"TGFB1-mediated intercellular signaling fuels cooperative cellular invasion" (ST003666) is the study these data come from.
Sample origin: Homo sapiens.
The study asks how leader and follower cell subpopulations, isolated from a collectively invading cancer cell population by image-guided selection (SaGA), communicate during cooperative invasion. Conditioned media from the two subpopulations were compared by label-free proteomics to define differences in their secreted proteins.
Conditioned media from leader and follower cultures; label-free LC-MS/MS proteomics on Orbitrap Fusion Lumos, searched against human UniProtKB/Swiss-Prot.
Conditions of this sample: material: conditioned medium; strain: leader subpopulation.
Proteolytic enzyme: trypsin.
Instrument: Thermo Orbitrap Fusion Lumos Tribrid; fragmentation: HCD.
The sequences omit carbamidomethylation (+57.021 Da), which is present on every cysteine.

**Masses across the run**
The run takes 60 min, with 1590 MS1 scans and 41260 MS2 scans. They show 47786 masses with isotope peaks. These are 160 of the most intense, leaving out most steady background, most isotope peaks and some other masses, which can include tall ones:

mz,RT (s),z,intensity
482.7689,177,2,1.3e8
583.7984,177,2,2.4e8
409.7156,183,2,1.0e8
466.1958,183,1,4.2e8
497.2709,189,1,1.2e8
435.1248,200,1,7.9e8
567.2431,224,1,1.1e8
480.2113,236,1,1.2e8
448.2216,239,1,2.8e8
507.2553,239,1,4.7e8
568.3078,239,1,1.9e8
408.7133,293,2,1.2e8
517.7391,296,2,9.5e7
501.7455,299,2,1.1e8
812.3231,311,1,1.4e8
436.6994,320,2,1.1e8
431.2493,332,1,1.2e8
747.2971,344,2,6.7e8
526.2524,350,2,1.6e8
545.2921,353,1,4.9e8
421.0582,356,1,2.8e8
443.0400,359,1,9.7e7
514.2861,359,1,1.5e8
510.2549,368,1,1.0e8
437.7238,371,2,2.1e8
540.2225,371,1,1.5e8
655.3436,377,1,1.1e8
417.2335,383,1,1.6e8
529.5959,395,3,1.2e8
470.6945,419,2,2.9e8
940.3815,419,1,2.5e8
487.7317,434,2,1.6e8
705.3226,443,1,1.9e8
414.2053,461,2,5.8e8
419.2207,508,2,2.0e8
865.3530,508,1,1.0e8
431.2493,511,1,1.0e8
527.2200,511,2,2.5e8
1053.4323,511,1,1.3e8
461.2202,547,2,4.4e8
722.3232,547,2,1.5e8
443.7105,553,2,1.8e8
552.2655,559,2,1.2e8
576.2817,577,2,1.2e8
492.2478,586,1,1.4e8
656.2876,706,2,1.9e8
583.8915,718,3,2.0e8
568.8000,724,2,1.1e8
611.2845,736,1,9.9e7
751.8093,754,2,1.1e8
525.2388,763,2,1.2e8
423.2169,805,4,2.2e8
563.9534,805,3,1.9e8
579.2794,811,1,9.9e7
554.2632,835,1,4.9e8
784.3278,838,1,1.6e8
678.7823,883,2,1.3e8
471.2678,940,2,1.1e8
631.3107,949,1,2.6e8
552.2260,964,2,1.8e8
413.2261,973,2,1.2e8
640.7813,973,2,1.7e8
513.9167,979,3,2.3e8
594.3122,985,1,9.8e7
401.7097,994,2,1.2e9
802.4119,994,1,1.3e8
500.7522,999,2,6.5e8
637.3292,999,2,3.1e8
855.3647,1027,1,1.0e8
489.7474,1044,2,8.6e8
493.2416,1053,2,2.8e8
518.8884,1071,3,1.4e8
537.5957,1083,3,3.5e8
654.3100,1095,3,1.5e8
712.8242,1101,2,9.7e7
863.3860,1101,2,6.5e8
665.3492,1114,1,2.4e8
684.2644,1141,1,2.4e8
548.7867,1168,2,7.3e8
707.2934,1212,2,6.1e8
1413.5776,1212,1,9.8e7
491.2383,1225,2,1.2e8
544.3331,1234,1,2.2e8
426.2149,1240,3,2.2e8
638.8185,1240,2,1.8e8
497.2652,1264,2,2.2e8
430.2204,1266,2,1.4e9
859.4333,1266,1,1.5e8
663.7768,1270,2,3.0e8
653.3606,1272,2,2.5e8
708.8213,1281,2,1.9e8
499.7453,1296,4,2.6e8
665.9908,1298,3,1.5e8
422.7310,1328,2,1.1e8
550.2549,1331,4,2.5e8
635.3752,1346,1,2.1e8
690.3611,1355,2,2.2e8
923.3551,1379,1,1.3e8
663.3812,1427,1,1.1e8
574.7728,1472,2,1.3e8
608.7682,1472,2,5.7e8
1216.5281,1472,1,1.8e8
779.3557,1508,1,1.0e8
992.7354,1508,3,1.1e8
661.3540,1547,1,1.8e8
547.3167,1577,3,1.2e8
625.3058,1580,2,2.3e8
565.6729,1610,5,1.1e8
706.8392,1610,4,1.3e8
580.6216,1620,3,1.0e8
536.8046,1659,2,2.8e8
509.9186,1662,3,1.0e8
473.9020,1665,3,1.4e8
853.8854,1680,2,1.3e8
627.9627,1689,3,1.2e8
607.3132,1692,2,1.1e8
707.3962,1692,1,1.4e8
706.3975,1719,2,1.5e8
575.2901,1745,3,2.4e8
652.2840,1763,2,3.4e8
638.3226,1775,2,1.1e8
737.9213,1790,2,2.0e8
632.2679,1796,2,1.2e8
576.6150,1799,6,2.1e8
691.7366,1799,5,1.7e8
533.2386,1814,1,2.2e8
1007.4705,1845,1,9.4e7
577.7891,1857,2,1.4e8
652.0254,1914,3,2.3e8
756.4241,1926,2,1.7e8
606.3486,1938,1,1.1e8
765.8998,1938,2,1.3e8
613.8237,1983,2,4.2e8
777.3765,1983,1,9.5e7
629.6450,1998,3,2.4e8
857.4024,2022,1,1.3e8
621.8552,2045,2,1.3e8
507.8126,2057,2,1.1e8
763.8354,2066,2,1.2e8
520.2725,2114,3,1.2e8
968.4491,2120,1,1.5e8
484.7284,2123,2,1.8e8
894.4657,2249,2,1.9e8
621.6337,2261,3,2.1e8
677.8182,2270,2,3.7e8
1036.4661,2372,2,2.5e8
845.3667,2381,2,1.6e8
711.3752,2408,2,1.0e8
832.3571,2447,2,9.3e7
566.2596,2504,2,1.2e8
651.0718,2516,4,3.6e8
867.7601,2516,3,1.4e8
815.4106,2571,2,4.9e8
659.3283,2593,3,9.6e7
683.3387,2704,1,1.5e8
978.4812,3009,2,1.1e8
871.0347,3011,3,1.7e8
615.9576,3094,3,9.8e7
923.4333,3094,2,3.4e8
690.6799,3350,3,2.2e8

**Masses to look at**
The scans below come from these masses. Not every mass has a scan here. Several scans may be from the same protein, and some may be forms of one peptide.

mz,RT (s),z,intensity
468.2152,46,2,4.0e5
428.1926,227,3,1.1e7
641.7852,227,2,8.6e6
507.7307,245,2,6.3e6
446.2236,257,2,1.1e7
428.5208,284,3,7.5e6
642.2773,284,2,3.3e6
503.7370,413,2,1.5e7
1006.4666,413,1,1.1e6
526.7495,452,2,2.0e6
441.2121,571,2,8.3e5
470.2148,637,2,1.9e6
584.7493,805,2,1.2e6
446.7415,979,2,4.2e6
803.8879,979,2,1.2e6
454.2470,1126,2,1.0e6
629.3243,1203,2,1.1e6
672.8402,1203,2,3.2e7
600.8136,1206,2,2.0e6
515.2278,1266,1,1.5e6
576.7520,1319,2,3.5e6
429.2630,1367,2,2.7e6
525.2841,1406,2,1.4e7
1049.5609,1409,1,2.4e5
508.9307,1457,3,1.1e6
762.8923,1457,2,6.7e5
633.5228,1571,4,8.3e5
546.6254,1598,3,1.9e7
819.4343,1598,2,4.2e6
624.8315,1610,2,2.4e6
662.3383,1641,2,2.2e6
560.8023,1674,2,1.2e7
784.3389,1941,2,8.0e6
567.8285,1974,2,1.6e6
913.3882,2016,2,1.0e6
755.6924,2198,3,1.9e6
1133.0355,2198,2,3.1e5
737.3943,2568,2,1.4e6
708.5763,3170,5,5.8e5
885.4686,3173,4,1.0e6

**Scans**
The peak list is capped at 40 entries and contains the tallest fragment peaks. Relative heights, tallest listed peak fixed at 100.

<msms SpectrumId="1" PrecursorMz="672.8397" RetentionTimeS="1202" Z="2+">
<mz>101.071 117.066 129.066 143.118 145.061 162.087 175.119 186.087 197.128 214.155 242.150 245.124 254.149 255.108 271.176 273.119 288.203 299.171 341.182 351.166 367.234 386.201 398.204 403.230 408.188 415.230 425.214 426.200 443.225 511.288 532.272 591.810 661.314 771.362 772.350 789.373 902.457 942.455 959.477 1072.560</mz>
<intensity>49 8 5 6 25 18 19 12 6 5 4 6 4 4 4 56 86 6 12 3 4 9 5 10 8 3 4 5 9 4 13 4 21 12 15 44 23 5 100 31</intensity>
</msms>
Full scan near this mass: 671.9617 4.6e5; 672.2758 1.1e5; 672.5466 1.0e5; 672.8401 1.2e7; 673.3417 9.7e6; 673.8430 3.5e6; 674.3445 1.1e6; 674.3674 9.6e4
Peptide call: SGQLGIQEEDLR
Confidence: confident
Protein: Secretogranin-2 (SCG2, P13521)
Assignments: {"175.119": "y1+", "288.203": "y2+", "403.230": "y3+", "532.272": "y4+", "661.314": "y5+", "789.373": "y6+", "902.457": "y7+", "959.477": "y8+", "1072.560": "y9+", "145.061": "b2+", "273.119": "b3+", "386.201": "b4+", "443.225": "b5+", "942.455": "b9+", "271.176": "y2-NH3+", "771.362": "y6-H2O+", "772.350": "y6-NH3+", "591.810": "y10-H2O++", "255.108": "b3-H2O+", "425.214": "b5-H2O+", "426.200": "b5-NH3+", "117.066": "a2+", "245.124": "a3+", "415.230": "a5+", "186.087": "GQ internal", "214.155": "QL-CO internal", "242.150": "QL internal", "299.171": "GQL internal", "101.071": "imm. Q"}

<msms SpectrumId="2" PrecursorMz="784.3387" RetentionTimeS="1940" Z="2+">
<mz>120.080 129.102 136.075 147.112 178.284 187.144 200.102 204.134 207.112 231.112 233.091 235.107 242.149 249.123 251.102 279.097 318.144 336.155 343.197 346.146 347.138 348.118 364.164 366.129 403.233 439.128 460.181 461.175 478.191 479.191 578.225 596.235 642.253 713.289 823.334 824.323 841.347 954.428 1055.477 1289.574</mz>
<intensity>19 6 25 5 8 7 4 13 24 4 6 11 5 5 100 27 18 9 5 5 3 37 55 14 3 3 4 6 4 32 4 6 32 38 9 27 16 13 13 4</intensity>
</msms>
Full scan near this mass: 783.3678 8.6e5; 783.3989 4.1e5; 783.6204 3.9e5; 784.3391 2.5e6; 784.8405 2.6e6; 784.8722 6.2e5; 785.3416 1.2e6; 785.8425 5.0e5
Peptide call: DYSFTIQAYDCGK
Confidence: confident
Protein: Calsyntenin-1 (CLSTN1, O94985)
Assignments: {"147.112": "y1+", "204.134": "y2+", "364.164": "y3+", "479.191": "y4+", "642.253": "y5+", "713.289": "y6+", "841.347": "y7+", "954.428": "y8+", "1055.477": "y9+", "1289.574": "y11+", "279.097": "b2+", "366.129": "b3+", "129.102": "y1-H2O+", "347.138": "y3-NH3+", "461.175": "y4-H2O+", "823.334": "y7-H2O+", "824.323": "y7-NH3+", "348.118": "b3-H2O+", "596.235": "b5-H2O+", "251.102": "a2+", "200.102": "QA internal", "207.112": "SF-CO internal", "231.112": "FT-H2O internal", "235.107": "SF internal", "242.149": "IQ internal", "249.123": "FT internal", "318.144": "SFT-H2O internal", "336.155": "SFT internal", "343.197": "TIQ internal", "439.128": "YDC internal", "478.191": "QAYD internal", "120.080": "imm. F", "136.075": "imm. Y"}

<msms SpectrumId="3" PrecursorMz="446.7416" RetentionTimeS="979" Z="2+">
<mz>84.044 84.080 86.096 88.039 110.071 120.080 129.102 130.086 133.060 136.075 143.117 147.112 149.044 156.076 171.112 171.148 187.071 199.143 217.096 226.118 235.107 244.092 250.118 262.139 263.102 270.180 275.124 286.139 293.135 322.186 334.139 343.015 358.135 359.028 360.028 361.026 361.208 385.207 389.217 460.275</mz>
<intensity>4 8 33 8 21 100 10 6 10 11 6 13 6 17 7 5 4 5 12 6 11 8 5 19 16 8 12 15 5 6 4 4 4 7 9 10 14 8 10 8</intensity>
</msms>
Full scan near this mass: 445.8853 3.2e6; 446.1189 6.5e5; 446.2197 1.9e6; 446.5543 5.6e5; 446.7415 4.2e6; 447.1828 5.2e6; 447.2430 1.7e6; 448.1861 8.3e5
Peptide call: FDAVVVDK
Confidence: confident
Protein: Calsyntenin-1 (CLSTN1, O94985)
Assignments: {"147.112": "y1+", "262.139": "y2+", "361.208": "y3+", "460.275": "y4+", "263.102": "b2+", "334.139": "b3+", "129.102": "y1-H2O+", "130.086": "y1-NH3+", "235.107": "a2+", "143.117": "AV-CO internal", "171.112": "AV internal", "171.148": "VV-CO internal", "187.071": "DA internal", "199.143": "VV internal", "270.180": "AVV internal", "286.139": "DAV internal", "385.207": "DAVV internal", "84.080": "imm. K-NH3", "88.039": "imm. D", "120.080": "imm. F"}

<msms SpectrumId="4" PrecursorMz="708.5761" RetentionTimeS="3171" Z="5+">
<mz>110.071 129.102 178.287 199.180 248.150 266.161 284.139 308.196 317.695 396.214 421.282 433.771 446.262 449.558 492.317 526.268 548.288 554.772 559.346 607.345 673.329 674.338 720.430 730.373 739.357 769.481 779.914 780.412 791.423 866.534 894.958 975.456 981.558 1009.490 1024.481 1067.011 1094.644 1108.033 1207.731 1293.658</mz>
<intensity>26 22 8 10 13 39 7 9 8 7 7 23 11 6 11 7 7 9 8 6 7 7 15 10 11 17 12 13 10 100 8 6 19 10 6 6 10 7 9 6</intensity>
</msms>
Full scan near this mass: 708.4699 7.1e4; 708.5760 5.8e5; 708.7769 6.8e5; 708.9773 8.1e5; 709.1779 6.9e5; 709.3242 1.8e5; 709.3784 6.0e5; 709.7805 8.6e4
Peptide call: HKPWLEPTYHGIVTENDNTVLLDPPLIALDK
Confidence: probable
Protein: Calsyntenin-1 (CLSTN1, O94985)
Assignments: {"446.262": "y4+", "559.346": "y5+", "769.481": "y7+", "866.534": "y8+", "433.771": "y8++", "981.558": "y9+", "1094.644": "y10+", "1207.731": "y11+", "266.161": "b2+", "791.423": "b6+", "396.214": "b6++", "449.558": "b11+++", "730.373": "b12++", "779.914": "b13++", "894.958": "b15++", "1009.490": "b17++", "673.329": "b17+++", "129.102": "y1-H2O+", "248.150": "b2-H2O+", "1108.033": "b19-H2O++", "284.139": "PW internal", "308.196": "PPL internal", "421.282": "PPLI internal", "492.317": "PPLIA internal", "526.268": "PWLE internal", "110.071": "imm. H", "780.412": "b13++ isotope"}

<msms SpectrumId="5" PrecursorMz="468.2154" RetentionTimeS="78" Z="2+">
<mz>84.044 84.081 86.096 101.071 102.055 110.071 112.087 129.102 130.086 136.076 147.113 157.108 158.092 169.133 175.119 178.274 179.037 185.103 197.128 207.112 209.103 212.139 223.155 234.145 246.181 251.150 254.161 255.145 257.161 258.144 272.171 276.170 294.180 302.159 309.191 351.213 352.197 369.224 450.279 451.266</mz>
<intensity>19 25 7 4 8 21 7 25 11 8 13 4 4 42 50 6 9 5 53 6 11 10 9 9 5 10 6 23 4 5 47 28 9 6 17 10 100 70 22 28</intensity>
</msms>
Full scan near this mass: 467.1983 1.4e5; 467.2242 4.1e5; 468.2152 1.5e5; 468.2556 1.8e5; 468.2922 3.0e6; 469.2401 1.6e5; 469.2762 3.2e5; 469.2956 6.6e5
Peptide call: unassigned

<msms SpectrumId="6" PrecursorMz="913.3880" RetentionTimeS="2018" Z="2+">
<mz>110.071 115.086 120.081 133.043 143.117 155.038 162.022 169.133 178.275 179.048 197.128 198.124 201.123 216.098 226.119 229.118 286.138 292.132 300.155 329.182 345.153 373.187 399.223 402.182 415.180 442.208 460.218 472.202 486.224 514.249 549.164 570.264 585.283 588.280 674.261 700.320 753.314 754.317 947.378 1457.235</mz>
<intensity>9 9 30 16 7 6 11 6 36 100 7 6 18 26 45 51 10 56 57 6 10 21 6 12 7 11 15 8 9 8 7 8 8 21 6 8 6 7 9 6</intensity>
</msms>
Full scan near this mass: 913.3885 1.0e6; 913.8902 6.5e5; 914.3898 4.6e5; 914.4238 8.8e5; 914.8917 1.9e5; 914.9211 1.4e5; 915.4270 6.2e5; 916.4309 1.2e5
Peptide call: VEAVDADCSPQFSQIC
Confidence: confident
Protein: Calsyntenin-1 (CLSTN1, O94985)
Assignments: {"179.048": "y1+", "292.132": "y2+", "229.118": "b2+", "300.155": "b3+", "399.223": "b4+", "514.249": "b5+", "585.283": "b6+", "700.320": "b7+", "947.378": "b9+", "402.182": "y3-H2O+", "201.123": "a2+", "198.124": "PQ-CO internal", "216.098": "SQ internal", "226.119": "PQ internal", "286.138": "AVD internal", "329.182": "SQI internal", "373.187": "PQF internal", "415.180": "EAVD internal", "460.218": "SPQF internal", "588.280": "PQFSQ internal", "120.081": "imm. F", "133.043": "imm. C(cam)"}

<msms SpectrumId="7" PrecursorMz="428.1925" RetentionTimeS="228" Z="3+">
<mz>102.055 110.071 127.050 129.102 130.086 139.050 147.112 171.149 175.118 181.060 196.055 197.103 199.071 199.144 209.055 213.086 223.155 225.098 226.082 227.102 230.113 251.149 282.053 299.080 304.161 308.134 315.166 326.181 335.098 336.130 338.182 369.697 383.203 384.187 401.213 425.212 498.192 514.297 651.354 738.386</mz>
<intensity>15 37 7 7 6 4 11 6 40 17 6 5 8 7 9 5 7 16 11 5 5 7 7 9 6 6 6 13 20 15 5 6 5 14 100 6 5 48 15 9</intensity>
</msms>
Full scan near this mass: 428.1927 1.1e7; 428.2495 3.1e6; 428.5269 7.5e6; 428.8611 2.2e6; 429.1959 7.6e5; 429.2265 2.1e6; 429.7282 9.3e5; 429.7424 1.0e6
Peptide call: ENGDESHLPER
Confidence: confident
Protein: Secretogranin-2 (SCG2, P13521)
Assignments: {"175.118": "y1+", "304.161": "y2+", "401.213": "y3+", "514.297": "y4+", "651.354": "y5+", "326.181": "y5++", "738.386": "y6+", "369.697": "y6++", "383.203": "y3-H2O+", "384.187": "y3-NH3+", "425.212": "y7-H2O++", "226.082": "b2-H2O+", "102.055": "a1+", "197.103": "SH-CO internal", "223.155": "HL-CO internal", "225.098": "SH internal", "227.102": "PE internal", "251.149": "HL internal", "338.182": "SHL internal", "110.071": "imm. H"}

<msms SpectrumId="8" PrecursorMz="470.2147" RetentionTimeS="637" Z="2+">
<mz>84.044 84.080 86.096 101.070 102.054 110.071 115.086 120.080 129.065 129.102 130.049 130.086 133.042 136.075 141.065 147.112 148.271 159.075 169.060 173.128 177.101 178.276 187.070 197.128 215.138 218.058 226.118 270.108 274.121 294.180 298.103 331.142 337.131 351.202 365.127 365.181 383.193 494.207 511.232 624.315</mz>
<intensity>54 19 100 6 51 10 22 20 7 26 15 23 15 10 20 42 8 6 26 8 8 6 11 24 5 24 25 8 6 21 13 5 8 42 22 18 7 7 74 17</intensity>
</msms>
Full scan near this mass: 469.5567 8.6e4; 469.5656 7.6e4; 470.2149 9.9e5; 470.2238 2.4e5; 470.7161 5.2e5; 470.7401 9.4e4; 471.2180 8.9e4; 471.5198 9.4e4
Peptide call: EGEICGFK
Confidence: confident
Protein: Calsyntenin-1 (CLSTN1, O94985)
Assignments: {"147.112": "y1+", "294.180": "y2+", "351.202": "y3+", "511.232": "y4+", "624.315": "y5+", "187.070": "b2+", "129.102": "y1-H2O+", "130.086": "y1-NH3+", "494.207": "y4-NH3+", "169.060": "b2-H2O+", "298.103": "b3-H2O+", "102.054": "a1+", "159.075": "a2+", "218.058": "CG internal", "274.121": "IC internal", "331.142": "ICG internal", "365.127": "CGF internal", "84.044": "imm. E-H2O", "84.080": "imm. K-NH3", "86.096": "imm. L/I", "120.080": "imm. F", "133.042": "imm. C(cam)"}

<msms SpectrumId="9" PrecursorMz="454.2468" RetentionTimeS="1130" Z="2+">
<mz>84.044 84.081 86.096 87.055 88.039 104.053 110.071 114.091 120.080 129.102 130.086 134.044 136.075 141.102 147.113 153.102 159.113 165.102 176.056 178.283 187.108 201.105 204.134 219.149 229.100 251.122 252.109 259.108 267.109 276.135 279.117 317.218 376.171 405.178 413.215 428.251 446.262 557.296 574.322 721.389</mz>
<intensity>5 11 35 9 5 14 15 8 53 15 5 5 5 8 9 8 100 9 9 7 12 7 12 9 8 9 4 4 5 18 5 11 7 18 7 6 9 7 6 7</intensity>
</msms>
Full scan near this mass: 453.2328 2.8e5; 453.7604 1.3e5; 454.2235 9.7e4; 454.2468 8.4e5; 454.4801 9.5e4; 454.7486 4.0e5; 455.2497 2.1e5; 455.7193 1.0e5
Peptide call: SVFQELGK
Confidence: confident
Protein: Secretogranin-2 (SCG2, P13521)
Assignments: {"147.113": "y1+", "204.134": "y2+", "317.218": "y3+", "446.262": "y4+", "574.322": "y5+", "721.389": "y6+", "187.108": "b2+", "129.102": "y1-H2O+", "130.086": "y1-NH3+", "428.251": "y4-H2O+", "557.296": "y5-NH3+", "159.113": "a2+", "276.135": "FQ internal", "405.178": "FQE internal", "84.044": "imm. E-H2O", "84.081": "imm. K-NH3", "86.096": "imm. L/I", "120.080": "imm. F"}

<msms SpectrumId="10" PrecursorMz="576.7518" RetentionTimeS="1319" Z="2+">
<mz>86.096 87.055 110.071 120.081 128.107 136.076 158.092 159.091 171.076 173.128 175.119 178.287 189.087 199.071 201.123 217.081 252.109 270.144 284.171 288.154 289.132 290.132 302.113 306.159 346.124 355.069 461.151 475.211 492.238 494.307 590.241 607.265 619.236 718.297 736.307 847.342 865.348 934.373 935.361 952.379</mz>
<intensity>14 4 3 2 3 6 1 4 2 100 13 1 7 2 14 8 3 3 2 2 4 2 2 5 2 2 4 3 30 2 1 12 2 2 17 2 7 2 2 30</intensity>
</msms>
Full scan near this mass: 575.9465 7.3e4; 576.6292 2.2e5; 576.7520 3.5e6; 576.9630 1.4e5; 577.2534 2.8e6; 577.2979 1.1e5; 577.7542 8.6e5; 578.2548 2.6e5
Peptide call: SLSEEDWMR
Confidence: confident
Protein: Secretogranin-2 (SCG2, P13521)
Assignments: {"175.119": "y1+", "306.159": "y2+", "492.238": "y3+", "607.265": "y4+", "736.307": "y5+", "865.348": "y6+", "952.379": "y7+", "201.123": "b2+", "288.154": "b3+", "847.342": "b7+", "158.092": "y1-NH3+", "289.132": "y2-NH3+", "475.211": "y3-NH3+", "590.241": "y4-NH3+", "718.297": "y5-H2O+", "934.373": "y7-H2O+", "935.361": "y7-NH3+", "270.144": "b3-H2O+", "173.128": "a2+", "189.087": "SE-CO internal", "199.071": "SE-H2O internal", "217.081": "SE internal", "302.113": "DW internal", "346.124": "SEE internal", "461.151": "SEED internal", "86.096": "imm. L/I", "159.091": "imm. W"}

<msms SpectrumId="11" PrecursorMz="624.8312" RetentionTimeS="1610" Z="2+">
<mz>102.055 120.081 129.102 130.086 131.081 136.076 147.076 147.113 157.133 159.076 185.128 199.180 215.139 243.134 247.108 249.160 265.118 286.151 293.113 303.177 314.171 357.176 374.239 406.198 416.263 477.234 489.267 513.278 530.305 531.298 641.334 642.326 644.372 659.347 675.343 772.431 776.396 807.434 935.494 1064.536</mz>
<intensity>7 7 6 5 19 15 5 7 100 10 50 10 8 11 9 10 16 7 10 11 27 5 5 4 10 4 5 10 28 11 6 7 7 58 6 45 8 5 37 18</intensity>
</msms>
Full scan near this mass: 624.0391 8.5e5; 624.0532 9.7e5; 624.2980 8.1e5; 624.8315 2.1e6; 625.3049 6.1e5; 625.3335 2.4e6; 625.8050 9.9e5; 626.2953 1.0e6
Peptide call: ALEYIENLRQ
Confidence: confident
Protein: Secretogranin-2 (SCG2, P13521)
Assignments: {"147.076": "y1+", "303.177": "y2+", "416.263": "y3+", "530.305": "y4+", "659.347": "y5+", "772.431": "y6+", "935.494": "y7+", "1064.536": "y8+", "185.128": "b2+", "314.171": "b3+", "477.234": "b4+", "286.151": "y2-NH3+", "513.278": "y4-NH3+", "641.334": "y5-H2O+", "642.326": "y5-NH3+", "157.133": "a2+", "215.139": "LE-CO internal", "243.134": "LE internal", "265.118": "EY-CO internal", "293.113": "EY internal", "357.176": "IEN internal", "406.198": "LEY internal", "102.055": "imm. E", "136.076": "imm. Y"}

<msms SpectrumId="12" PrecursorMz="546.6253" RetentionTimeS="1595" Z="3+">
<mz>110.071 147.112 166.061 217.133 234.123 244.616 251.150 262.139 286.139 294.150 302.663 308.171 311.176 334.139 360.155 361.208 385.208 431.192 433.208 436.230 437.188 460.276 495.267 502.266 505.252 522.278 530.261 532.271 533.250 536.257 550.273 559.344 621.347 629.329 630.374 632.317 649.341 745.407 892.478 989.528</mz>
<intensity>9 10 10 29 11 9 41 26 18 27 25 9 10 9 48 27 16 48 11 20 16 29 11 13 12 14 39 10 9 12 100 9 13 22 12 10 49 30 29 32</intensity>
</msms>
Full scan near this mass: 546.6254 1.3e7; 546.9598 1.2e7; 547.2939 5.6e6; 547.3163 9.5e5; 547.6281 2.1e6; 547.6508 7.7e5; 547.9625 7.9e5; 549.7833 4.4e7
Compared with scan 3, this peptide measures about 745.39 Da heavier. Recurring here: that scan's y1+, y2+, y3+ and y4+.
Peptide call: IHGQNVPFDAVVVDK
Confidence: confident
Protein: Calsyntenin-1 (CLSTN1, O94985)
Assignments: {"147.112": "y1+", "262.139": "y2+", "361.208": "y3+", "460.276": "y4+", "559.344": "y5+", "630.374": "y6+", "745.407": "y7+", "892.478": "y8+", "989.528": "y9+", "495.267": "y9++", "251.150": "b2+", "308.171": "b3+", "436.230": "b4+", "550.273": "b5+", "649.341": "b6+", "533.250": "b5-NH3+", "632.317": "b6-NH3+", "522.278": "a5+", "621.347": "a6+", "286.139": "DAV internal", "334.139": "FDA internal", "360.155": "PFD internal", "385.208": "DAVV internal", "431.192": "PFDA internal", "433.208": "FDAV internal", "437.188": "HGQN internal", "530.261": "PFDAV internal", "629.329": "PFDAVV internal", "110.071": "imm. H"}

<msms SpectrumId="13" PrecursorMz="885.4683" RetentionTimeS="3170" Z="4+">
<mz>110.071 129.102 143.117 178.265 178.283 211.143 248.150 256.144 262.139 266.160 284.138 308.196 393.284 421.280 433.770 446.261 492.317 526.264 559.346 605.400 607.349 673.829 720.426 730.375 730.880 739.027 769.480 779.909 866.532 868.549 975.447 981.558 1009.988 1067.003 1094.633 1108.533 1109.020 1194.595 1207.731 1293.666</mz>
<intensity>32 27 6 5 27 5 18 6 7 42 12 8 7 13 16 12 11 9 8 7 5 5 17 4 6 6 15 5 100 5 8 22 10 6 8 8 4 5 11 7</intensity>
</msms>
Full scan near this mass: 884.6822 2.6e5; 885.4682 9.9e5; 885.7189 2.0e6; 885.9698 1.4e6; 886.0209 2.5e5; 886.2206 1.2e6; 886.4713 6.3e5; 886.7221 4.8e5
The same neutral mass as scan 4, at another charge and at about the same time. Recurring here: that scan's y4+, y5+, y7+, y8+, y8++, y9+, y10+ and y11+.
Peptide call: HKPWLEPTYHGIVTENDNTVLLDPPLIALDK
Confidence: probable
Protein: Calsyntenin-1 (CLSTN1, O94985)
Assignments: {"262.139": "y2+", "446.261": "y4+", "559.346": "y5+", "769.480": "y7+", "866.532": "y8+", "433.770": "y8++", "981.558": "y9+", "1094.633": "y10+", "1207.731": "y11+", "266.160": "b2+", "673.829": "b11++", "730.375": "b12++", "779.909": "b13++", "129.102": "y1-H2O+", "248.150": "b2-H2O+", "1108.533": "b19-NH3++", "211.143": "PL internal", "256.144": "PW-CO internal", "284.138": "PW internal", "308.196": "PPL internal", "421.280": "PPLI internal", "492.317": "PPLIA internal", "526.264": "PWLE internal", "605.400": "PPLIAL internal", "110.071": "imm. H", "730.880": "b12++ isotope"}

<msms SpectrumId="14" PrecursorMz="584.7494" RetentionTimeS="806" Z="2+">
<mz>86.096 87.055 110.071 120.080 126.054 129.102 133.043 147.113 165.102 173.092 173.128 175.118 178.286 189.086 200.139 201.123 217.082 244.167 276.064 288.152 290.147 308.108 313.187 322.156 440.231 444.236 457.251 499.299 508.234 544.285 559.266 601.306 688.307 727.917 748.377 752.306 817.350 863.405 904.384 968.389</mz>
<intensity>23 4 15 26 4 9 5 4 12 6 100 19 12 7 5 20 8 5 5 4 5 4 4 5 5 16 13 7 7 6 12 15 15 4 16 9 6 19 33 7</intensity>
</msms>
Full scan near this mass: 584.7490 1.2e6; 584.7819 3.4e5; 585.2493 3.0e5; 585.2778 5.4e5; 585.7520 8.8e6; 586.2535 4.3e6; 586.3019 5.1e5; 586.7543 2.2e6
Against scan 10, the neutral mass is about 16.00 Da heavier. Shared peaks include scan 10's b2+, b3+ and y1+. Moved by the same mass: that scan's y2+ to 322.156, y3+ to 508.234, y5+ to 752.306, y7+ to 968.389.
Peptide call: SLSEEDWM(+15.99)R
Confidence: confident
Protein: Secretogranin-2 (SCG2, P13521)
Assignments: {"175.118": "y1+", "322.156": "y2+", "508.234": "y3+", "752.306": "y5+", "968.389": "y7+", "201.123": "b2+", "288.152": "b3+", "444.236": "y3-CH4SO+", "559.266": "y4-CH4SO+", "688.307": "y5-CH4SO+", "817.350": "y6-CH4SO+", "904.384": "y7-CH4SO+", "173.128": "a2+", "86.096": "imm. L/I"}

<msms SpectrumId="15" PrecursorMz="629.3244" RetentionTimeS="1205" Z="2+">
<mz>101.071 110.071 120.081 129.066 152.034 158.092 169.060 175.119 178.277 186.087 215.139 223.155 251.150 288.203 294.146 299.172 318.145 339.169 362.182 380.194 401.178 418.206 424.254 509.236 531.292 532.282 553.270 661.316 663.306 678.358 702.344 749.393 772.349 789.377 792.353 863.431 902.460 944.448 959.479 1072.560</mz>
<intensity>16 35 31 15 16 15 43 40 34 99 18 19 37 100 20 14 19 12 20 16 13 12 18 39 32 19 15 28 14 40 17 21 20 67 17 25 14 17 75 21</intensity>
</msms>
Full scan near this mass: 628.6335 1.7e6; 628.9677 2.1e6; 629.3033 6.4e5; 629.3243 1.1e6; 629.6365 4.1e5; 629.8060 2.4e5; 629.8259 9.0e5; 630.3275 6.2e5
Compared with scan 1, this peptide measures about 87.03 Da lighter. The two peak together, so the shorter may have broken off the longer in the ion source. Shared peaks include scan 1's y1+, y2+, y5+, y6+, y7+, y8+ and y9+. Moved by the same mass: that scan's b3+ to 186.087 (b2+ here), b4+ to 299.172 (b3+ here).
Peptide call: GQLGIQEEDLR
Confidence: confident
Protein: Secretogranin-2 (SCG2, P13521)
Assignments: {"175.119": "y1+", "288.203": "y2+", "661.316": "y5+", "789.377": "y6+", "902.460": "y7+", "959.479": "y8+", "1072.560": "y9+", "186.087": "b2+", "299.172": "b3+", "772.349": "y6-NH3+", "169.060": "b2-NH3+", "339.169": "b4-NH3+", "158.092": "a2+", "101.071": "imm. Q"}

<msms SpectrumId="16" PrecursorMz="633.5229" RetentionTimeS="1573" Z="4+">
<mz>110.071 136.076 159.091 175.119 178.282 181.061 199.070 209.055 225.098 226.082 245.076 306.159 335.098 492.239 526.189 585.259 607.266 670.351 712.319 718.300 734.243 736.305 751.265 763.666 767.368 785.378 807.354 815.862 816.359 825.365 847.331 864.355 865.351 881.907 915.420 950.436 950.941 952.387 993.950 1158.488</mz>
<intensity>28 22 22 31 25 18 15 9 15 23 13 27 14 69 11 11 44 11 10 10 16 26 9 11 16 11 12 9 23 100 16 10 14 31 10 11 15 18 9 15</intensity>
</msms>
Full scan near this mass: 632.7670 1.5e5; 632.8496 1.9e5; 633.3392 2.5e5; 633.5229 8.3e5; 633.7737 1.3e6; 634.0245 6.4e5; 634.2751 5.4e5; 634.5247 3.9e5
Compared with scan 7, the neutral mass is about 1248.51 Da heavier. Recurring here: scan 7's y1+. Moved by the same mass, divided by the ion's charge: scan 7's y5++ to 950.436 (y15++ here), y6++ to 993.950 (y16++ here).
Peptide call: ENGDESHLPERDSLSEEDWMR
Confidence: confident
Protein: Secretogranin-2 (SCG2, P13521)
Assignments: {"175.119": "y1+", "306.159": "y2+", "492.239": "y3+", "607.266": "y4+", "736.305": "y5+", "865.351": "y6+", "952.387": "y7+", "712.319": "y11++", "825.365": "y13++", "881.907": "y14++", "950.436": "y15++", "993.950": "y16++", "718.300": "y5-H2O+", "816.359": "y13-H2O++", "226.082": "b2-H2O+", "751.265": "b7-H2O+", "864.355": "b8-H2O+", "225.098": "SH internal", "245.076": "DE internal", "585.259": "PERDS internal", "110.071": "imm. H", "159.091": "imm. W", "950.941": "y15++ isotope"}

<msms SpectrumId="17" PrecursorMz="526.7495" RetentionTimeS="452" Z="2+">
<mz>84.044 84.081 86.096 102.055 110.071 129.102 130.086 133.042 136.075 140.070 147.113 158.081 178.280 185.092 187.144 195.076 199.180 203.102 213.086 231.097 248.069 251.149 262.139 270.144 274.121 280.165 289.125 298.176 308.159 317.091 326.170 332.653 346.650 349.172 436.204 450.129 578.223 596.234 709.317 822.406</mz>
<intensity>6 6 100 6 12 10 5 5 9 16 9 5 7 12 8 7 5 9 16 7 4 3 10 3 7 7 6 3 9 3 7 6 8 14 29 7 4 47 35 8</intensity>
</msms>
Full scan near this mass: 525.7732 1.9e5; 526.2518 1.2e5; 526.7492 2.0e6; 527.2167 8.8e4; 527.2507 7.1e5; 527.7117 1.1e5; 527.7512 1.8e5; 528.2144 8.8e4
Peptide call: ETILCSSDK
Confidence: confident
Protein: Calsyntenin-1 (CLSTN1, O94985)
Assignments: {"147.113": "y1+", "262.139": "y2+", "349.172": "y3+", "436.204": "y4+", "596.234": "y5+", "709.317": "y6+", "822.406": "y7+", "231.097": "b2+", "129.102": "y1-H2O+", "130.086": "y1-NH3+", "578.223": "y5-H2O+", "346.650": "y6-NH3++", "213.086": "b2-H2O+", "326.170": "b3-H2O+", "102.055": "a1+", "203.102": "a2+", "248.069": "CS internal", "274.121": "LC internal", "450.129": "CSSD internal", "84.044": "imm. E-H2O", "84.081": "imm. K-NH3", "86.096": "imm. L/I", "133.042": "imm. C(cam)"}

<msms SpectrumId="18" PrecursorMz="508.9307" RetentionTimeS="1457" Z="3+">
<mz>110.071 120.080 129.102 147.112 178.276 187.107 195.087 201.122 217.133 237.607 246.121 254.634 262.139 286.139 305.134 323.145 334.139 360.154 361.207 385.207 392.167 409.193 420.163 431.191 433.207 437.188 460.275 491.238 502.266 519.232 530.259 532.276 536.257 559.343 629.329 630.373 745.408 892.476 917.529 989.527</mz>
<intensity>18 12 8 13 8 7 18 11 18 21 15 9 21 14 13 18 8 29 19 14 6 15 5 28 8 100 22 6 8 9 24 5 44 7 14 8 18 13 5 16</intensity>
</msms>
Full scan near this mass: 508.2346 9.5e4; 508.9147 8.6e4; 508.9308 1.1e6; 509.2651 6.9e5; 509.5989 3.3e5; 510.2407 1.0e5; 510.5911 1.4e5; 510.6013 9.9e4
Against scan 12, this peptide measures about 113.08 Da lighter. Shared peaks include scan 12's y1+, y2+, y3+, y4+, y5+, y7+, y8+ and y9+. Moved by the same mass: scan 12's b3+ to 195.087 (b2+ here), b4+ to 323.145 (b3+ here), b5+ to 437.188 (b4+ here), b6+ to 536.257 (b5+ here).
Peptide call: HGQNVPFDAVVVDK
Confidence: confident
Protein: Calsyntenin-1 (CLSTN1, O94985)
Assignments: {"147.112": "y1+", "262.139": "y2+", "361.207": "y3+", "460.275": "y4+", "559.343": "y5+", "745.408": "y7+", "892.476": "y8+", "989.527": "y9+", "195.087": "b2+", "323.145": "b3+", "437.188": "b4+", "536.257": "b5+", "129.102": "y1-H2O+", "305.134": "b3-H2O+", "420.163": "b4-NH3+", "519.232": "b5-NH3+", "409.193": "a4+", "286.139": "DAV internal", "334.139": "FDA internal", "360.154": "PFD internal", "385.207": "DAVV internal", "431.191": "PFDA internal", "433.207": "FDAV internal", "530.259": "PFDAV internal", "629.329": "PFDAVV internal", "110.071": "imm. H", "120.080": "imm. F"}

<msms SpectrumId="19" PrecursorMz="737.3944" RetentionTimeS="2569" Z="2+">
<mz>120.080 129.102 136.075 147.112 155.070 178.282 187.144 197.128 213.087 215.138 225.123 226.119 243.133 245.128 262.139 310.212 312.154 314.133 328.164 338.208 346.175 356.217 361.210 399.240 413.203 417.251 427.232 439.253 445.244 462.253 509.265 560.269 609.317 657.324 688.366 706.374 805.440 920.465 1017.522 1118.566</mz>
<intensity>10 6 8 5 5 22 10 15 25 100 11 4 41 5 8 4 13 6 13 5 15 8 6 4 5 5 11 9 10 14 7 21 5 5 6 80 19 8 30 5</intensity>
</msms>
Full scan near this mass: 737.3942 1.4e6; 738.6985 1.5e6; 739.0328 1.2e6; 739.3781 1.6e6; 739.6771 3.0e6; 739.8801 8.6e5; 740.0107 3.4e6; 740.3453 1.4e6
Peptide call: EIITPDVPFTVDK
Confidence: confident
Protein: Calsyntenin-1 (CLSTN1, O94985)
Assignments: {"147.112": "y1+", "262.139": "y2+", "361.210": "y3+", "462.253": "y4+", "609.317": "y5+", "706.374": "y6+", "805.440": "y7+", "920.465": "y8+", "1017.522": "y9+", "509.265": "y9++", "1118.566": "y10+", "243.133": "b2+", "356.217": "b3+", "129.102": "y1-H2O+", "688.366": "y6-H2O+", "225.123": "b2-H2O+", "338.208": "b3-H2O+", "439.253": "b4-H2O+", "215.138": "a2+", "197.128": "VP internal", "213.087": "PD internal", "245.128": "PF internal", "312.154": "PDV internal", "314.133": "TPD internal", "328.164": "PFT-H2O internal", "346.175": "PFT internal", "413.203": "TPDV internal", "445.244": "VPFT internal", "560.269": "PFTVD internal", "657.324": "PDVPFT internal", "120.080": "imm. F"}

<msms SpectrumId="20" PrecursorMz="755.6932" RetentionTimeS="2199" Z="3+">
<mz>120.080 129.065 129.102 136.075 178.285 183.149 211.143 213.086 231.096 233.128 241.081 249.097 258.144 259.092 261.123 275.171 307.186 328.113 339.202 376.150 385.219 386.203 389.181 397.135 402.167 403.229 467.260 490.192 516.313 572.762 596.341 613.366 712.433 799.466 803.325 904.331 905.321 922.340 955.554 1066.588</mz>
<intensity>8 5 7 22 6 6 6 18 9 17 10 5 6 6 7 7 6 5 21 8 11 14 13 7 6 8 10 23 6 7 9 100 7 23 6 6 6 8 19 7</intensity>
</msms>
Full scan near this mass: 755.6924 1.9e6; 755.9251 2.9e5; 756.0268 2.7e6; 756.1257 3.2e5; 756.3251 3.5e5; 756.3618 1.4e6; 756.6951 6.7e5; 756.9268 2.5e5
Peptide call: EESSPDYNPYQGVSVPLQQK
Confidence: probable
Protein: Secretogranin-2 (SCG2, P13521)
Assignments: {"275.171": "y2+", "403.229": "y3+", "516.313": "y4+", "613.366": "y5+", "307.186": "y5++", "712.433": "y6+", "799.466": "y7+", "955.554": "y9+", "259.092": "b2+", "922.340": "b8+", "129.102": "y1-H2O+", "258.144": "y2-NH3+", "385.219": "y3-H2O+", "386.203": "y3-NH3+", "596.341": "y5-NH3+", "1066.588": "y10-NH3+", "241.081": "b2-H2O+", "328.113": "b3-H2O+", "904.331": "b8-H2O+", "905.321": "b8-NH3+", "231.096": "a2+", "183.149": "PL-CO internal", "211.143": "PL internal", "213.086": "PD internal", "233.128": "PY-CO internal", "261.123": "PY internal", "339.202": "PLQ internal", "376.150": "PDY internal", "389.181": "PYQ internal", "467.260": "PLQQ internal", "490.192": "PDYN internal", "136.075": "imm. Y"}

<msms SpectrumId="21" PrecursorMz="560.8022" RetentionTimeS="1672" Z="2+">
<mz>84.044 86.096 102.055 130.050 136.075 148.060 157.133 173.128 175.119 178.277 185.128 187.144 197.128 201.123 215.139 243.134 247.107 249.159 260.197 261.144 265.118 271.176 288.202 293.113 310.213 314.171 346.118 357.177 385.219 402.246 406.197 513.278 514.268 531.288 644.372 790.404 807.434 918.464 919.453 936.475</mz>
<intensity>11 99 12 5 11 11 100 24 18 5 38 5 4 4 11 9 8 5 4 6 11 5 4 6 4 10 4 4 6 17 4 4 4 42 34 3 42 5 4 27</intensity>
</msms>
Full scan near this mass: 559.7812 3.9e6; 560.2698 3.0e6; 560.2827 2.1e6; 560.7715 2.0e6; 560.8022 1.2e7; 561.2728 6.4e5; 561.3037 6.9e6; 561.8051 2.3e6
Against scan 11, this peptide measures about 128.06 Da lighter. Shared peaks include that scan's b2+ and b3+. Shifted by that mass: that scan's y2+ to 175.119 (y1+ here), y3+ to 288.202 (y2+ here), y4+ to 402.246 (y3+ here), y5+ to 531.288 (y4+ here), y6+ to 644.372 (y5+ here).
Peptide call: ALEYIENLR
Confidence: confident
Protein: Secretogranin-2 (SCG2, P13521)
Assignments: {"175.119": "y1+", "288.202": "y2+", "402.246": "y3+", "531.288": "y4+", "644.372": "y5+", "807.434": "y6+", "936.475": "y7+", "185.128": "b2+", "314.171": "b3+", "271.176": "y2-NH3+", "385.219": "y3-NH3+", "513.278": "y4-H2O+", "790.404": "y6-NH3+", "918.464": "y7-H2O+", "919.453": "y7-NH3+", "157.133": "a2+", "215.139": "LE-CO internal", "243.134": "LE internal", "265.118": "EY-CO internal", "293.113": "EY internal", "357.177": "IEN internal", "406.197": "LEY internal", "84.044": "imm. E-H2O", "86.096": "imm. L/I", "102.055": "imm. E", "136.075": "imm. Y"}

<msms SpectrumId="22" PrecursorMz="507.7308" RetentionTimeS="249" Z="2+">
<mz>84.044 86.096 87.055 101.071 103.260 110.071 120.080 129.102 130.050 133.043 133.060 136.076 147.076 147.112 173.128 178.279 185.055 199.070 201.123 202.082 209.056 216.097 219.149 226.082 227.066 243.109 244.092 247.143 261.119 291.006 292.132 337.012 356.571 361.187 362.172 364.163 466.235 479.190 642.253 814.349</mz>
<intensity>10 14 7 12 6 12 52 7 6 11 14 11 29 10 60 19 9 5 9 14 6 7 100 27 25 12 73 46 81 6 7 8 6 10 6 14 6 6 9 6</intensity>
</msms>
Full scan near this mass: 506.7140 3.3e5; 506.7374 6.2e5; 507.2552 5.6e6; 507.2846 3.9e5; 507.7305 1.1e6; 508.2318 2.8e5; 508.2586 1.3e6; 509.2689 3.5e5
Peptide call: TVTAYDCGK
Confidence: probable
Protein: Calsyntenin-1 (CLSTN1, O94985) (or a close relative)
Assignments: {"147.112": "y1+", "364.163": "y3+", "479.190": "y4+", "642.253": "y5+", "201.123": "b2+", "129.102": "y1-H2O+", "173.128": "a2+", "133.043": "imm. C(cam)", "136.076": "imm. Y"}

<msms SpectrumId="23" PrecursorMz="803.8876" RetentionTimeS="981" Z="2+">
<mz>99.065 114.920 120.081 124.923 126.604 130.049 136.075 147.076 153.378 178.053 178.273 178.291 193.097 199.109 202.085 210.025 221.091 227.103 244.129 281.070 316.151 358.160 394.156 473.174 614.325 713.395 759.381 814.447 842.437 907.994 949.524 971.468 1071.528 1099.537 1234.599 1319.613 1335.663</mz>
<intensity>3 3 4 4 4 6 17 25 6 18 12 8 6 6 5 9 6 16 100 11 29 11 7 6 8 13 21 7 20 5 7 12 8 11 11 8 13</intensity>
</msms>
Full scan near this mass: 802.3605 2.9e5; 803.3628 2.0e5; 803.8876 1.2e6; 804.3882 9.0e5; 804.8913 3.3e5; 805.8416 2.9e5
Peptide call: RTNEIVEEQYTPQ
Confidence: confident
Protein: Secretogranin-2 (SCG2, P13521)
Assignments: {"147.076": "y1+", "244.129": "y2+", "614.325": "b5+", "713.395": "b6+", "842.437": "b7+", "1099.537": "b9+", "130.049": "y1-NH3+", "227.103": "y2-NH3+", "814.447": "a7+", "199.109": "TP internal", "358.160": "VEE internal", "136.075": "imm. Y"}

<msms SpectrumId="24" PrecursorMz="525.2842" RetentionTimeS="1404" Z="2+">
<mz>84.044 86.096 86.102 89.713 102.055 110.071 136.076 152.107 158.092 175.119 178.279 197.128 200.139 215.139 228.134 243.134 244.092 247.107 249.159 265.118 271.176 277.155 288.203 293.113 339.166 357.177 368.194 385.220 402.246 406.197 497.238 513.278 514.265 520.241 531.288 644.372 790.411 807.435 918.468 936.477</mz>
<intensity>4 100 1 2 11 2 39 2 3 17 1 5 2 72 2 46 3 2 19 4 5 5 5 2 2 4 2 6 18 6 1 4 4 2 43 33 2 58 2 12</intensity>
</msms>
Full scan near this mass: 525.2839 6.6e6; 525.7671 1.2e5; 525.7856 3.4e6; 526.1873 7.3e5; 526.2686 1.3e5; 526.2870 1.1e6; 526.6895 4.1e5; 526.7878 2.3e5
Against scan 21, this peptide measures about 71.04 Da lighter. Recurring here: scan 21's y1+, y2+, y3+, y4+, y5+, y6+ and y7+. Shifted by that mass: that scan's b3+ to 243.134 (b2+ here).
Peptide call: LEYIENLR
Confidence: confident
Protein: Secretogranin-2 (SCG2, P13521)
Assignments: {"175.119": "y1+", "288.203": "y2+", "402.246": "y3+", "531.288": "y4+", "644.372": "y5+", "807.435": "y6+", "936.477": "y7+", "243.134": "b2+", "406.197": "b3+", "158.092": "y1-NH3+", "271.176": "y2-NH3+", "385.220": "y3-NH3+", "513.278": "y4-H2O+", "514.265": "y4-NH3+", "790.411": "y6-NH3+", "918.468": "y7-H2O+", "215.139": "a2+", "200.139": "NL-CO internal", "228.134": "NL internal", "244.092": "EN internal", "249.159": "YI-CO internal", "265.118": "EY-CO internal", "277.155": "YI internal", "293.113": "EY internal", "339.166": "IEN-H2O internal", "357.177": "IEN internal", "520.241": "YIEN internal", "84.044": "imm. E-H2O", "86.096": "imm. L/I", "102.055": "imm. E", "136.076": "imm. Y"}

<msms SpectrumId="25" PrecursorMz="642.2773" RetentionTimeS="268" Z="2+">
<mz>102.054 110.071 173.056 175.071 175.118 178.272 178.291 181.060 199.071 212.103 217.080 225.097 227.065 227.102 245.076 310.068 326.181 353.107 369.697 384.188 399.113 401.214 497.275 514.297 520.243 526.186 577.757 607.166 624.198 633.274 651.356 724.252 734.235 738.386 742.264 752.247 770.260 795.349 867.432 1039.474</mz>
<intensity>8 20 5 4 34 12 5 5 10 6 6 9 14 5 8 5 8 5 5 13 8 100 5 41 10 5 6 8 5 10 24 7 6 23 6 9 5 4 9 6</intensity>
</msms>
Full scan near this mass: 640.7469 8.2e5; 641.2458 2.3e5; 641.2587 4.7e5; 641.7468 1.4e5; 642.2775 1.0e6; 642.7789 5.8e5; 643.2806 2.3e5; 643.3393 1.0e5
Relative to scan 7, this peptide measures about 0.98 Da heavier. The peaks in common include that scan's y1+, y3+, y4+, y5+, y5++, y6+ and y6++.
Peptide call: EN(+0.98)GDESHLPER
Confidence: confident
Protein: Secretogranin-2 (SCG2, P13521)
Assignments: {"175.118": "y1+", "401.214": "y3+", "514.297": "y4+", "651.356": "y5+", "326.181": "y5++", "738.386": "y6+", "369.697": "y6++", "867.432": "y7+", "1039.474": "y9+", "520.243": "y9++", "577.757": "y10++", "245.076": "b2+", "770.260": "b7+", "384.188": "y3-NH3+", "497.275": "y4-NH3+", "227.065": "b2-H2O+", "399.113": "b4-H2O+", "752.247": "b7-H2O+", "102.054": "a1+", "217.080": "a2+", "742.264": "a7+", "633.274": "precursor-H2O++", "173.056": "N(+0.98)G internal", "225.097": "SH internal", "227.102": "PE internal", "110.071": "imm. H"}

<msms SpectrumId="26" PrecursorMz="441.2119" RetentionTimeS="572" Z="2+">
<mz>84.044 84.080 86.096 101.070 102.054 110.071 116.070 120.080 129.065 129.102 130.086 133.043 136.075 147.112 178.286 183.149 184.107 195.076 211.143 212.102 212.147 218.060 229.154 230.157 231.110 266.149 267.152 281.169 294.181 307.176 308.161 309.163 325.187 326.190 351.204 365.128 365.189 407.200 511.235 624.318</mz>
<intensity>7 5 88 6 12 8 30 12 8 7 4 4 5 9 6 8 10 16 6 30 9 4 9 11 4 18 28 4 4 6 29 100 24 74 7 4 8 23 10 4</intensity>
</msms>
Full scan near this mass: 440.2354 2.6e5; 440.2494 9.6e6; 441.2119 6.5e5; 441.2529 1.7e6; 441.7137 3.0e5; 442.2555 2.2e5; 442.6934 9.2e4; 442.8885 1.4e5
Peptide call: AGEICGFK
Confidence: probable
Protein: a variant or close relative of Calsyntenin-1 (CLSTN1, O94985)
Assignments: {"147.112": "y1+", "294.181": "y2+", "351.204": "y3+", "511.235": "y4+", "624.318": "y5+", "129.065": "b2+", "129.102": "y1-H2O+", "130.086": "y1-NH3+", "101.070": "a2+", "365.128": "CGF internal", "84.044": "imm. E-H2O", "84.080": "imm. K-NH3", "86.096": "imm. L/I", "102.054": "imm. E", "120.080": "imm. F", "133.043": "imm. C(cam)"}

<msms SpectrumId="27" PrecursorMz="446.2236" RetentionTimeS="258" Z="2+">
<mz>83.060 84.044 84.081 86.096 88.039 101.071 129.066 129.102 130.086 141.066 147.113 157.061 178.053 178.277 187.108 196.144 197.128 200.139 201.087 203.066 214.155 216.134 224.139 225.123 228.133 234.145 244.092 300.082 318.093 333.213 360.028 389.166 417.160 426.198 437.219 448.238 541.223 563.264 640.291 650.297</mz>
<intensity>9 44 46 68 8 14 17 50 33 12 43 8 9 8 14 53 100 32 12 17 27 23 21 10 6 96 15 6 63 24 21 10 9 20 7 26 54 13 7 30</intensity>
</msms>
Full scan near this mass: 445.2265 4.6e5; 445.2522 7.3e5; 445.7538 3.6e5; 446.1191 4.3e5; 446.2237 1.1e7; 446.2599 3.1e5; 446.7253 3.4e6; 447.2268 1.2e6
Peptide call: QLSDDVSK
Confidence: confident
Protein: Secretogranin-2 (SCG2, P13521)
Assignments: {"147.113": "y1+", "234.145": "y2+", "333.213": "y3+", "448.238": "y4+", "563.264": "y5+", "650.297": "y6+", "129.102": "y1-H2O+", "130.086": "y1-NH3+", "216.134": "y2-H2O+", "224.139": "b2-H2O+", "225.123": "b2-NH3+", "426.198": "b4-H2O+", "541.223": "b5-H2O+", "640.291": "b6-H2O+", "101.071": "a1+", "214.155": "a2+", "437.219": "precursor-H2O++", "187.108": "VS internal", "203.066": "SD internal", "300.082": "SDD-H2O internal", "318.093": "SDD internal", "417.160": "SDDV internal", "84.044": "imm. Q-NH3", "84.081": "imm. K-NH3", "86.096": "imm. L/I", "88.039": "imm. D"}

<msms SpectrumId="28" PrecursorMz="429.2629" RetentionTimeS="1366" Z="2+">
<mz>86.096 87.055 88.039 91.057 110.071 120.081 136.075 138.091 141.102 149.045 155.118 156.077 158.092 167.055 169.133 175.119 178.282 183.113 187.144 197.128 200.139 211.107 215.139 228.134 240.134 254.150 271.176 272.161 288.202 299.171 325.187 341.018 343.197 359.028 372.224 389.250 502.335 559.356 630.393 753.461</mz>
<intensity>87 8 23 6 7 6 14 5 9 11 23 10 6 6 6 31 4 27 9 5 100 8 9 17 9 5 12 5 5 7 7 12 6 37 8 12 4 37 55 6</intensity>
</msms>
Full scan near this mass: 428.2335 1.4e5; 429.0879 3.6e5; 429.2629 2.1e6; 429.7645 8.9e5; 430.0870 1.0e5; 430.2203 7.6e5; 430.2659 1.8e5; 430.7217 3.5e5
Peptide call: NLAGLTLR
Confidence: confident
Protein: Calsyntenin-1 (CLSTN1, O94985)
Assignments: {"175.119": "y1+", "288.202": "y2+", "389.250": "y3+", "502.335": "y4+", "559.356": "y5+", "630.393": "y6+", "228.134": "b2+", "299.171": "b3+", "158.092": "y1-NH3+", "372.224": "y3-NH3+", "211.107": "b2-NH3+", "87.055": "a1+", "200.139": "a2+", "271.176": "a3+", "187.144": "LT-CO internal", "197.128": "LT-H2O internal", "215.139": "LT internal", "254.150": "GLT-H2O internal", "272.161": "GLT internal", "343.197": "AGLT internal", "86.096": "imm. L/I"}

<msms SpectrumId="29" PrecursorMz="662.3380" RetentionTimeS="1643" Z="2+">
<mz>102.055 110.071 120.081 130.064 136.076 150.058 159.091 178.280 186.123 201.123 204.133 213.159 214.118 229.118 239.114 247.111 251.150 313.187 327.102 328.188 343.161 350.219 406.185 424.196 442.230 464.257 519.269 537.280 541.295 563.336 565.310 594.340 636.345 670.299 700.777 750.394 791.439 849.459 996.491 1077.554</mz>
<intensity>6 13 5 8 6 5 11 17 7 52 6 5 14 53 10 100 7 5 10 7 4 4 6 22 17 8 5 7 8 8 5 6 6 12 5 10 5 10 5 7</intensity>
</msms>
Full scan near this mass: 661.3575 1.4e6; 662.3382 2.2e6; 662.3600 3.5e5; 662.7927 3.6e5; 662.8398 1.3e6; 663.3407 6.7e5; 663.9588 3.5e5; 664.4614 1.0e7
Peptide call: VEVNVIHTANPM
Confidence: confident
Protein: Calsyntenin-1 (CLSTN1, O94985)
Assignments: {"150.058": "y1+", "247.111": "y2+", "670.299": "y6+", "996.491": "y9+", "229.118": "b2+", "328.188": "b3+", "442.230": "b4+", "541.295": "b5+", "791.439": "b7+", "201.123": "a2+", "186.123": "VN-CO internal", "213.159": "VI internal", "214.118": "VN internal", "239.114": "HT internal", "251.150": "IH internal", "313.187": "VNV internal", "343.161": "EVN internal", "350.219": "VIH internal", "424.196": "HTAN internal", "464.257": "NVIH internal", "102.055": "imm. E", "110.071": "imm. H"}

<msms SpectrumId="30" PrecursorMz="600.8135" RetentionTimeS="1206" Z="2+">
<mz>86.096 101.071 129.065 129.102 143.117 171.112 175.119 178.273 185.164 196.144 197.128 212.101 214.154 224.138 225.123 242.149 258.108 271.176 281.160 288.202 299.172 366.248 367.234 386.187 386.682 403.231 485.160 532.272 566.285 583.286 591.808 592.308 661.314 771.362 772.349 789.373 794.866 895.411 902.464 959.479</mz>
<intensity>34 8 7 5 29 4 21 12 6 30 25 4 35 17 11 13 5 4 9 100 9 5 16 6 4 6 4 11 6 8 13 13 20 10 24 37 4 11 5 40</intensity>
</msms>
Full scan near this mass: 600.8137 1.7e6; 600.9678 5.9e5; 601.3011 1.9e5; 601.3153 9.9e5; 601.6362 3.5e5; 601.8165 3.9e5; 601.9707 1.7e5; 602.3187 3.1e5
Against scan 15, this peptide measures about 57.02 Da lighter. The peaks in common include that scan's y1+, y2+, y5+, y6+, y7+ and y8+. Shifted by that mass: scan 15's b3+ to 242.149 (b2+ here).
Peptide call: QLGIQEEDLR
Confidence: confident
Protein: Secretogranin-2 (SCG2, P13521)
Assignments: {"175.119": "y1+", "288.202": "y2+", "403.231": "y3+", "532.272": "y4+", "661.314": "y5+", "789.373": "y6+", "902.464": "y7+", "959.479": "y8+", "242.149": "b2+", "299.172": "b3+", "771.362": "y6-H2O+", "772.349": "y6-NH3+", "386.187": "y6-H2O++", "224.138": "b2-H2O+", "225.123": "b2-NH3+", "281.160": "b3-H2O+", "895.411": "b8-H2O+", "101.071": "a1+", "214.154": "a2+", "271.176": "a3+", "591.808": "precursor-H2O++", "143.117": "LG-CO internal", "171.112": "LG internal", "258.108": "QE internal", "86.096": "imm. L/I", "592.308": "precursor-H2O++ isotope"}

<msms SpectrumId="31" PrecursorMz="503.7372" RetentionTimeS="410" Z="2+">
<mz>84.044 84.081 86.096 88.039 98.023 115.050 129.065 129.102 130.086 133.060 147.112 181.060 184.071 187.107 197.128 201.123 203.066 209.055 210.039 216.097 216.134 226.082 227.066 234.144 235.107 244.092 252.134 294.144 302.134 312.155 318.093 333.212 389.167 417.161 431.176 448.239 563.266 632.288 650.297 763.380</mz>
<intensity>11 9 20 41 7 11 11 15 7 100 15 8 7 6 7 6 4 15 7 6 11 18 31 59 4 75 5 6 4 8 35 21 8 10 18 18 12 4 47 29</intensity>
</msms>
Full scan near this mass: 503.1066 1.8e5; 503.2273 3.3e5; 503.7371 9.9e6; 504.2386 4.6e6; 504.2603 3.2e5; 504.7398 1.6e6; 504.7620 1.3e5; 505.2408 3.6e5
Relative to scan 27, the neutral mass is about 115.03 Da heavier. Recurring here: that scan's y1+, y2+, y3+, y4+, y5+ and y6+.
Peptide call: DQLSDDVSK
Confidence: confident
Protein: Secretogranin-2 (SCG2, P13521)
Assignments: {"147.112": "y1+", "234.144": "y2+", "333.212": "y3+", "448.239": "y4+", "563.266": "y5+", "650.297": "y6+", "763.380": "y7+", "244.092": "b2+", "129.102": "y1-H2O+", "130.086": "y1-NH3+", "216.134": "y2-H2O+", "632.288": "y6-H2O+", "226.082": "b2-H2O+", "227.066": "b2-NH3+", "88.039": "a1+", "216.097": "a2+", "187.107": "VS internal", "201.123": "LS internal", "203.066": "SD internal", "302.134": "DVS internal", "318.093": "SDD internal", "417.161": "SDDV internal", "431.176": "LSDD internal", "84.044": "imm. Q-NH3", "84.081": "imm. K-NH3", "86.096": "imm. L/I"}

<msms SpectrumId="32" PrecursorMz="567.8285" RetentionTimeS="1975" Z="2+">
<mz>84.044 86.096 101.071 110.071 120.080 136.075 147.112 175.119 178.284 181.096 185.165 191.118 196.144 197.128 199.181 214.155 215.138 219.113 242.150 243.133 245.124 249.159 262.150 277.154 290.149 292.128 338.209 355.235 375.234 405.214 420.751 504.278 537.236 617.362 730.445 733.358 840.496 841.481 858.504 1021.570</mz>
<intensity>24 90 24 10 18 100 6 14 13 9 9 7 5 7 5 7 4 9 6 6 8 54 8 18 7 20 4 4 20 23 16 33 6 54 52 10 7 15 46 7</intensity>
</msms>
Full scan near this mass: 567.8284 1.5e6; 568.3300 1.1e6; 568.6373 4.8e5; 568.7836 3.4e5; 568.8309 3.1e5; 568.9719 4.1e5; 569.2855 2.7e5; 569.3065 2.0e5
Peptide call: IYQLIEISR
Confidence: confident
Protein: Secretogranin-2 (SCG2, P13521)
Assignments: {"175.119": "y1+", "262.150": "y2+", "375.234": "y3+", "504.278": "y4+", "617.362": "y5+", "730.445": "y6+", "858.504": "y7+", "1021.570": "y8+", "277.154": "b2+", "405.214": "b3+", "245.124": "y2-NH3+", "840.496": "y7-H2O+", "841.481": "y7-NH3+", "420.751": "y7-H2O++", "249.159": "a2+", "214.155": "QL-CO internal", "215.138": "IE-CO internal", "242.150": "QL internal", "243.133": "IE internal", "292.128": "YQ internal", "355.235": "QLI internal", "84.044": "imm. E-H2O", "86.096": "imm. L/I", "101.071": "imm. Q", "136.075": "imm. Y"}

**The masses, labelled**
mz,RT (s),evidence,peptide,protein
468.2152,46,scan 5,unknown,-
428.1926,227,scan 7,ENGDESHLPER,SCG2
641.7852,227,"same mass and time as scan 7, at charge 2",ENGDESHLPER,SCG2
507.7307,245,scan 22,TVTAYDCGK,CLSTN1 (or a close relative)
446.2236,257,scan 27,QLSDDVSK,SCG2
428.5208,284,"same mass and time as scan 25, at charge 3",EN(+0.98)GDESHLPER,SCG2
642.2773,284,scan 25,EN(+0.98)GDESHLPER,SCG2
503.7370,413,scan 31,DQLSDDVSK,SCG2
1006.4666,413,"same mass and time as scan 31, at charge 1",DQLSDDVSK,SCG2
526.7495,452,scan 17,ETILCSSDK,CLSTN1
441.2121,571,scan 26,AGEICGFK,a variant or close relative of CLSTN1
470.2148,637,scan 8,EGEICGFK,CLSTN1
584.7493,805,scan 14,SLSEEDWM(+15.99)R,SCG2
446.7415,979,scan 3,FDAVVVDK,CLSTN1
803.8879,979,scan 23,RTNEIVEEQYTPQ,SCG2
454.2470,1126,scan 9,SVFQELGK,SCG2
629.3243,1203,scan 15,GQLGIQEEDLR,SCG2
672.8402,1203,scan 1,SGQLGIQEEDLR,SCG2
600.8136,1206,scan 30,QLGIQEEDLR,SCG2
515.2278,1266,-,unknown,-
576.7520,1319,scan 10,SLSEEDWMR,SCG2
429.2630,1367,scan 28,NLAGLTLR,CLSTN1
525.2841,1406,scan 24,LEYIENLR,SCG2
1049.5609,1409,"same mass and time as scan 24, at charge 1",LEYIENLR,SCG2
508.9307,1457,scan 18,HGQNVPFDAVVVDK,CLSTN1
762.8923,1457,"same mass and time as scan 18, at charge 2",HGQNVPFDAVVVDK,CLSTN1
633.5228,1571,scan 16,ENGDESHLPERDSLSEEDWMR,SCG2
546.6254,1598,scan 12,IHGQNVPFDAVVVDK,CLSTN1
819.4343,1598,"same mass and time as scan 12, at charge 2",IHGQNVPFDAVVVDK,CLSTN1
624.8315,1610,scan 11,ALEYIENLRQ,SCG2
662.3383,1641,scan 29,VEVNVIHTANPM,CLSTN1
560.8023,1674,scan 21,ALEYIENLR,SCG2
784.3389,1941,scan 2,DYSFTIQAYDCGK,CLSTN1
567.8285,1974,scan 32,IYQLIEISR,SCG2
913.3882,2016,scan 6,VEAVDADCSPQFSQIC,CLSTN1
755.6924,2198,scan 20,EESSPDYNPYQGVSVPLQQK,SCG2
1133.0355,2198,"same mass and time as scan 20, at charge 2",EESSPDYNPYQGVSVPLQQK,SCG2
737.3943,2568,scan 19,EIITPDVPFTVDK,CLSTN1
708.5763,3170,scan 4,HKPWLEPTYHGIVTENDNTVLLDPPLIALDK,CLSTN1
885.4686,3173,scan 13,HKPWLEPTYHGIVTENDNTVLLDPPLIALDK,CLSTN1

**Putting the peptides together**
- Scans 1, 7, 9, 10, 11, 14, 15, 16, 20, 21, 23, 24, 25, 27, 30, 31 and 32: 15 peptides of Secretogranin-2 (SCG2, P13521). These scans cover residues 58-67, 72-112, 181-193, 200-207, 285-296, 301-309 and 348-356 of its 617 residues.
- Scans 2, 3, 4, 6, 8, 12, 13, 17, 18, 19, 22, 26, 28 and 29: 13 peptides of Calsyntenin-1 (CLSTN1, O94985) or of its close relatives.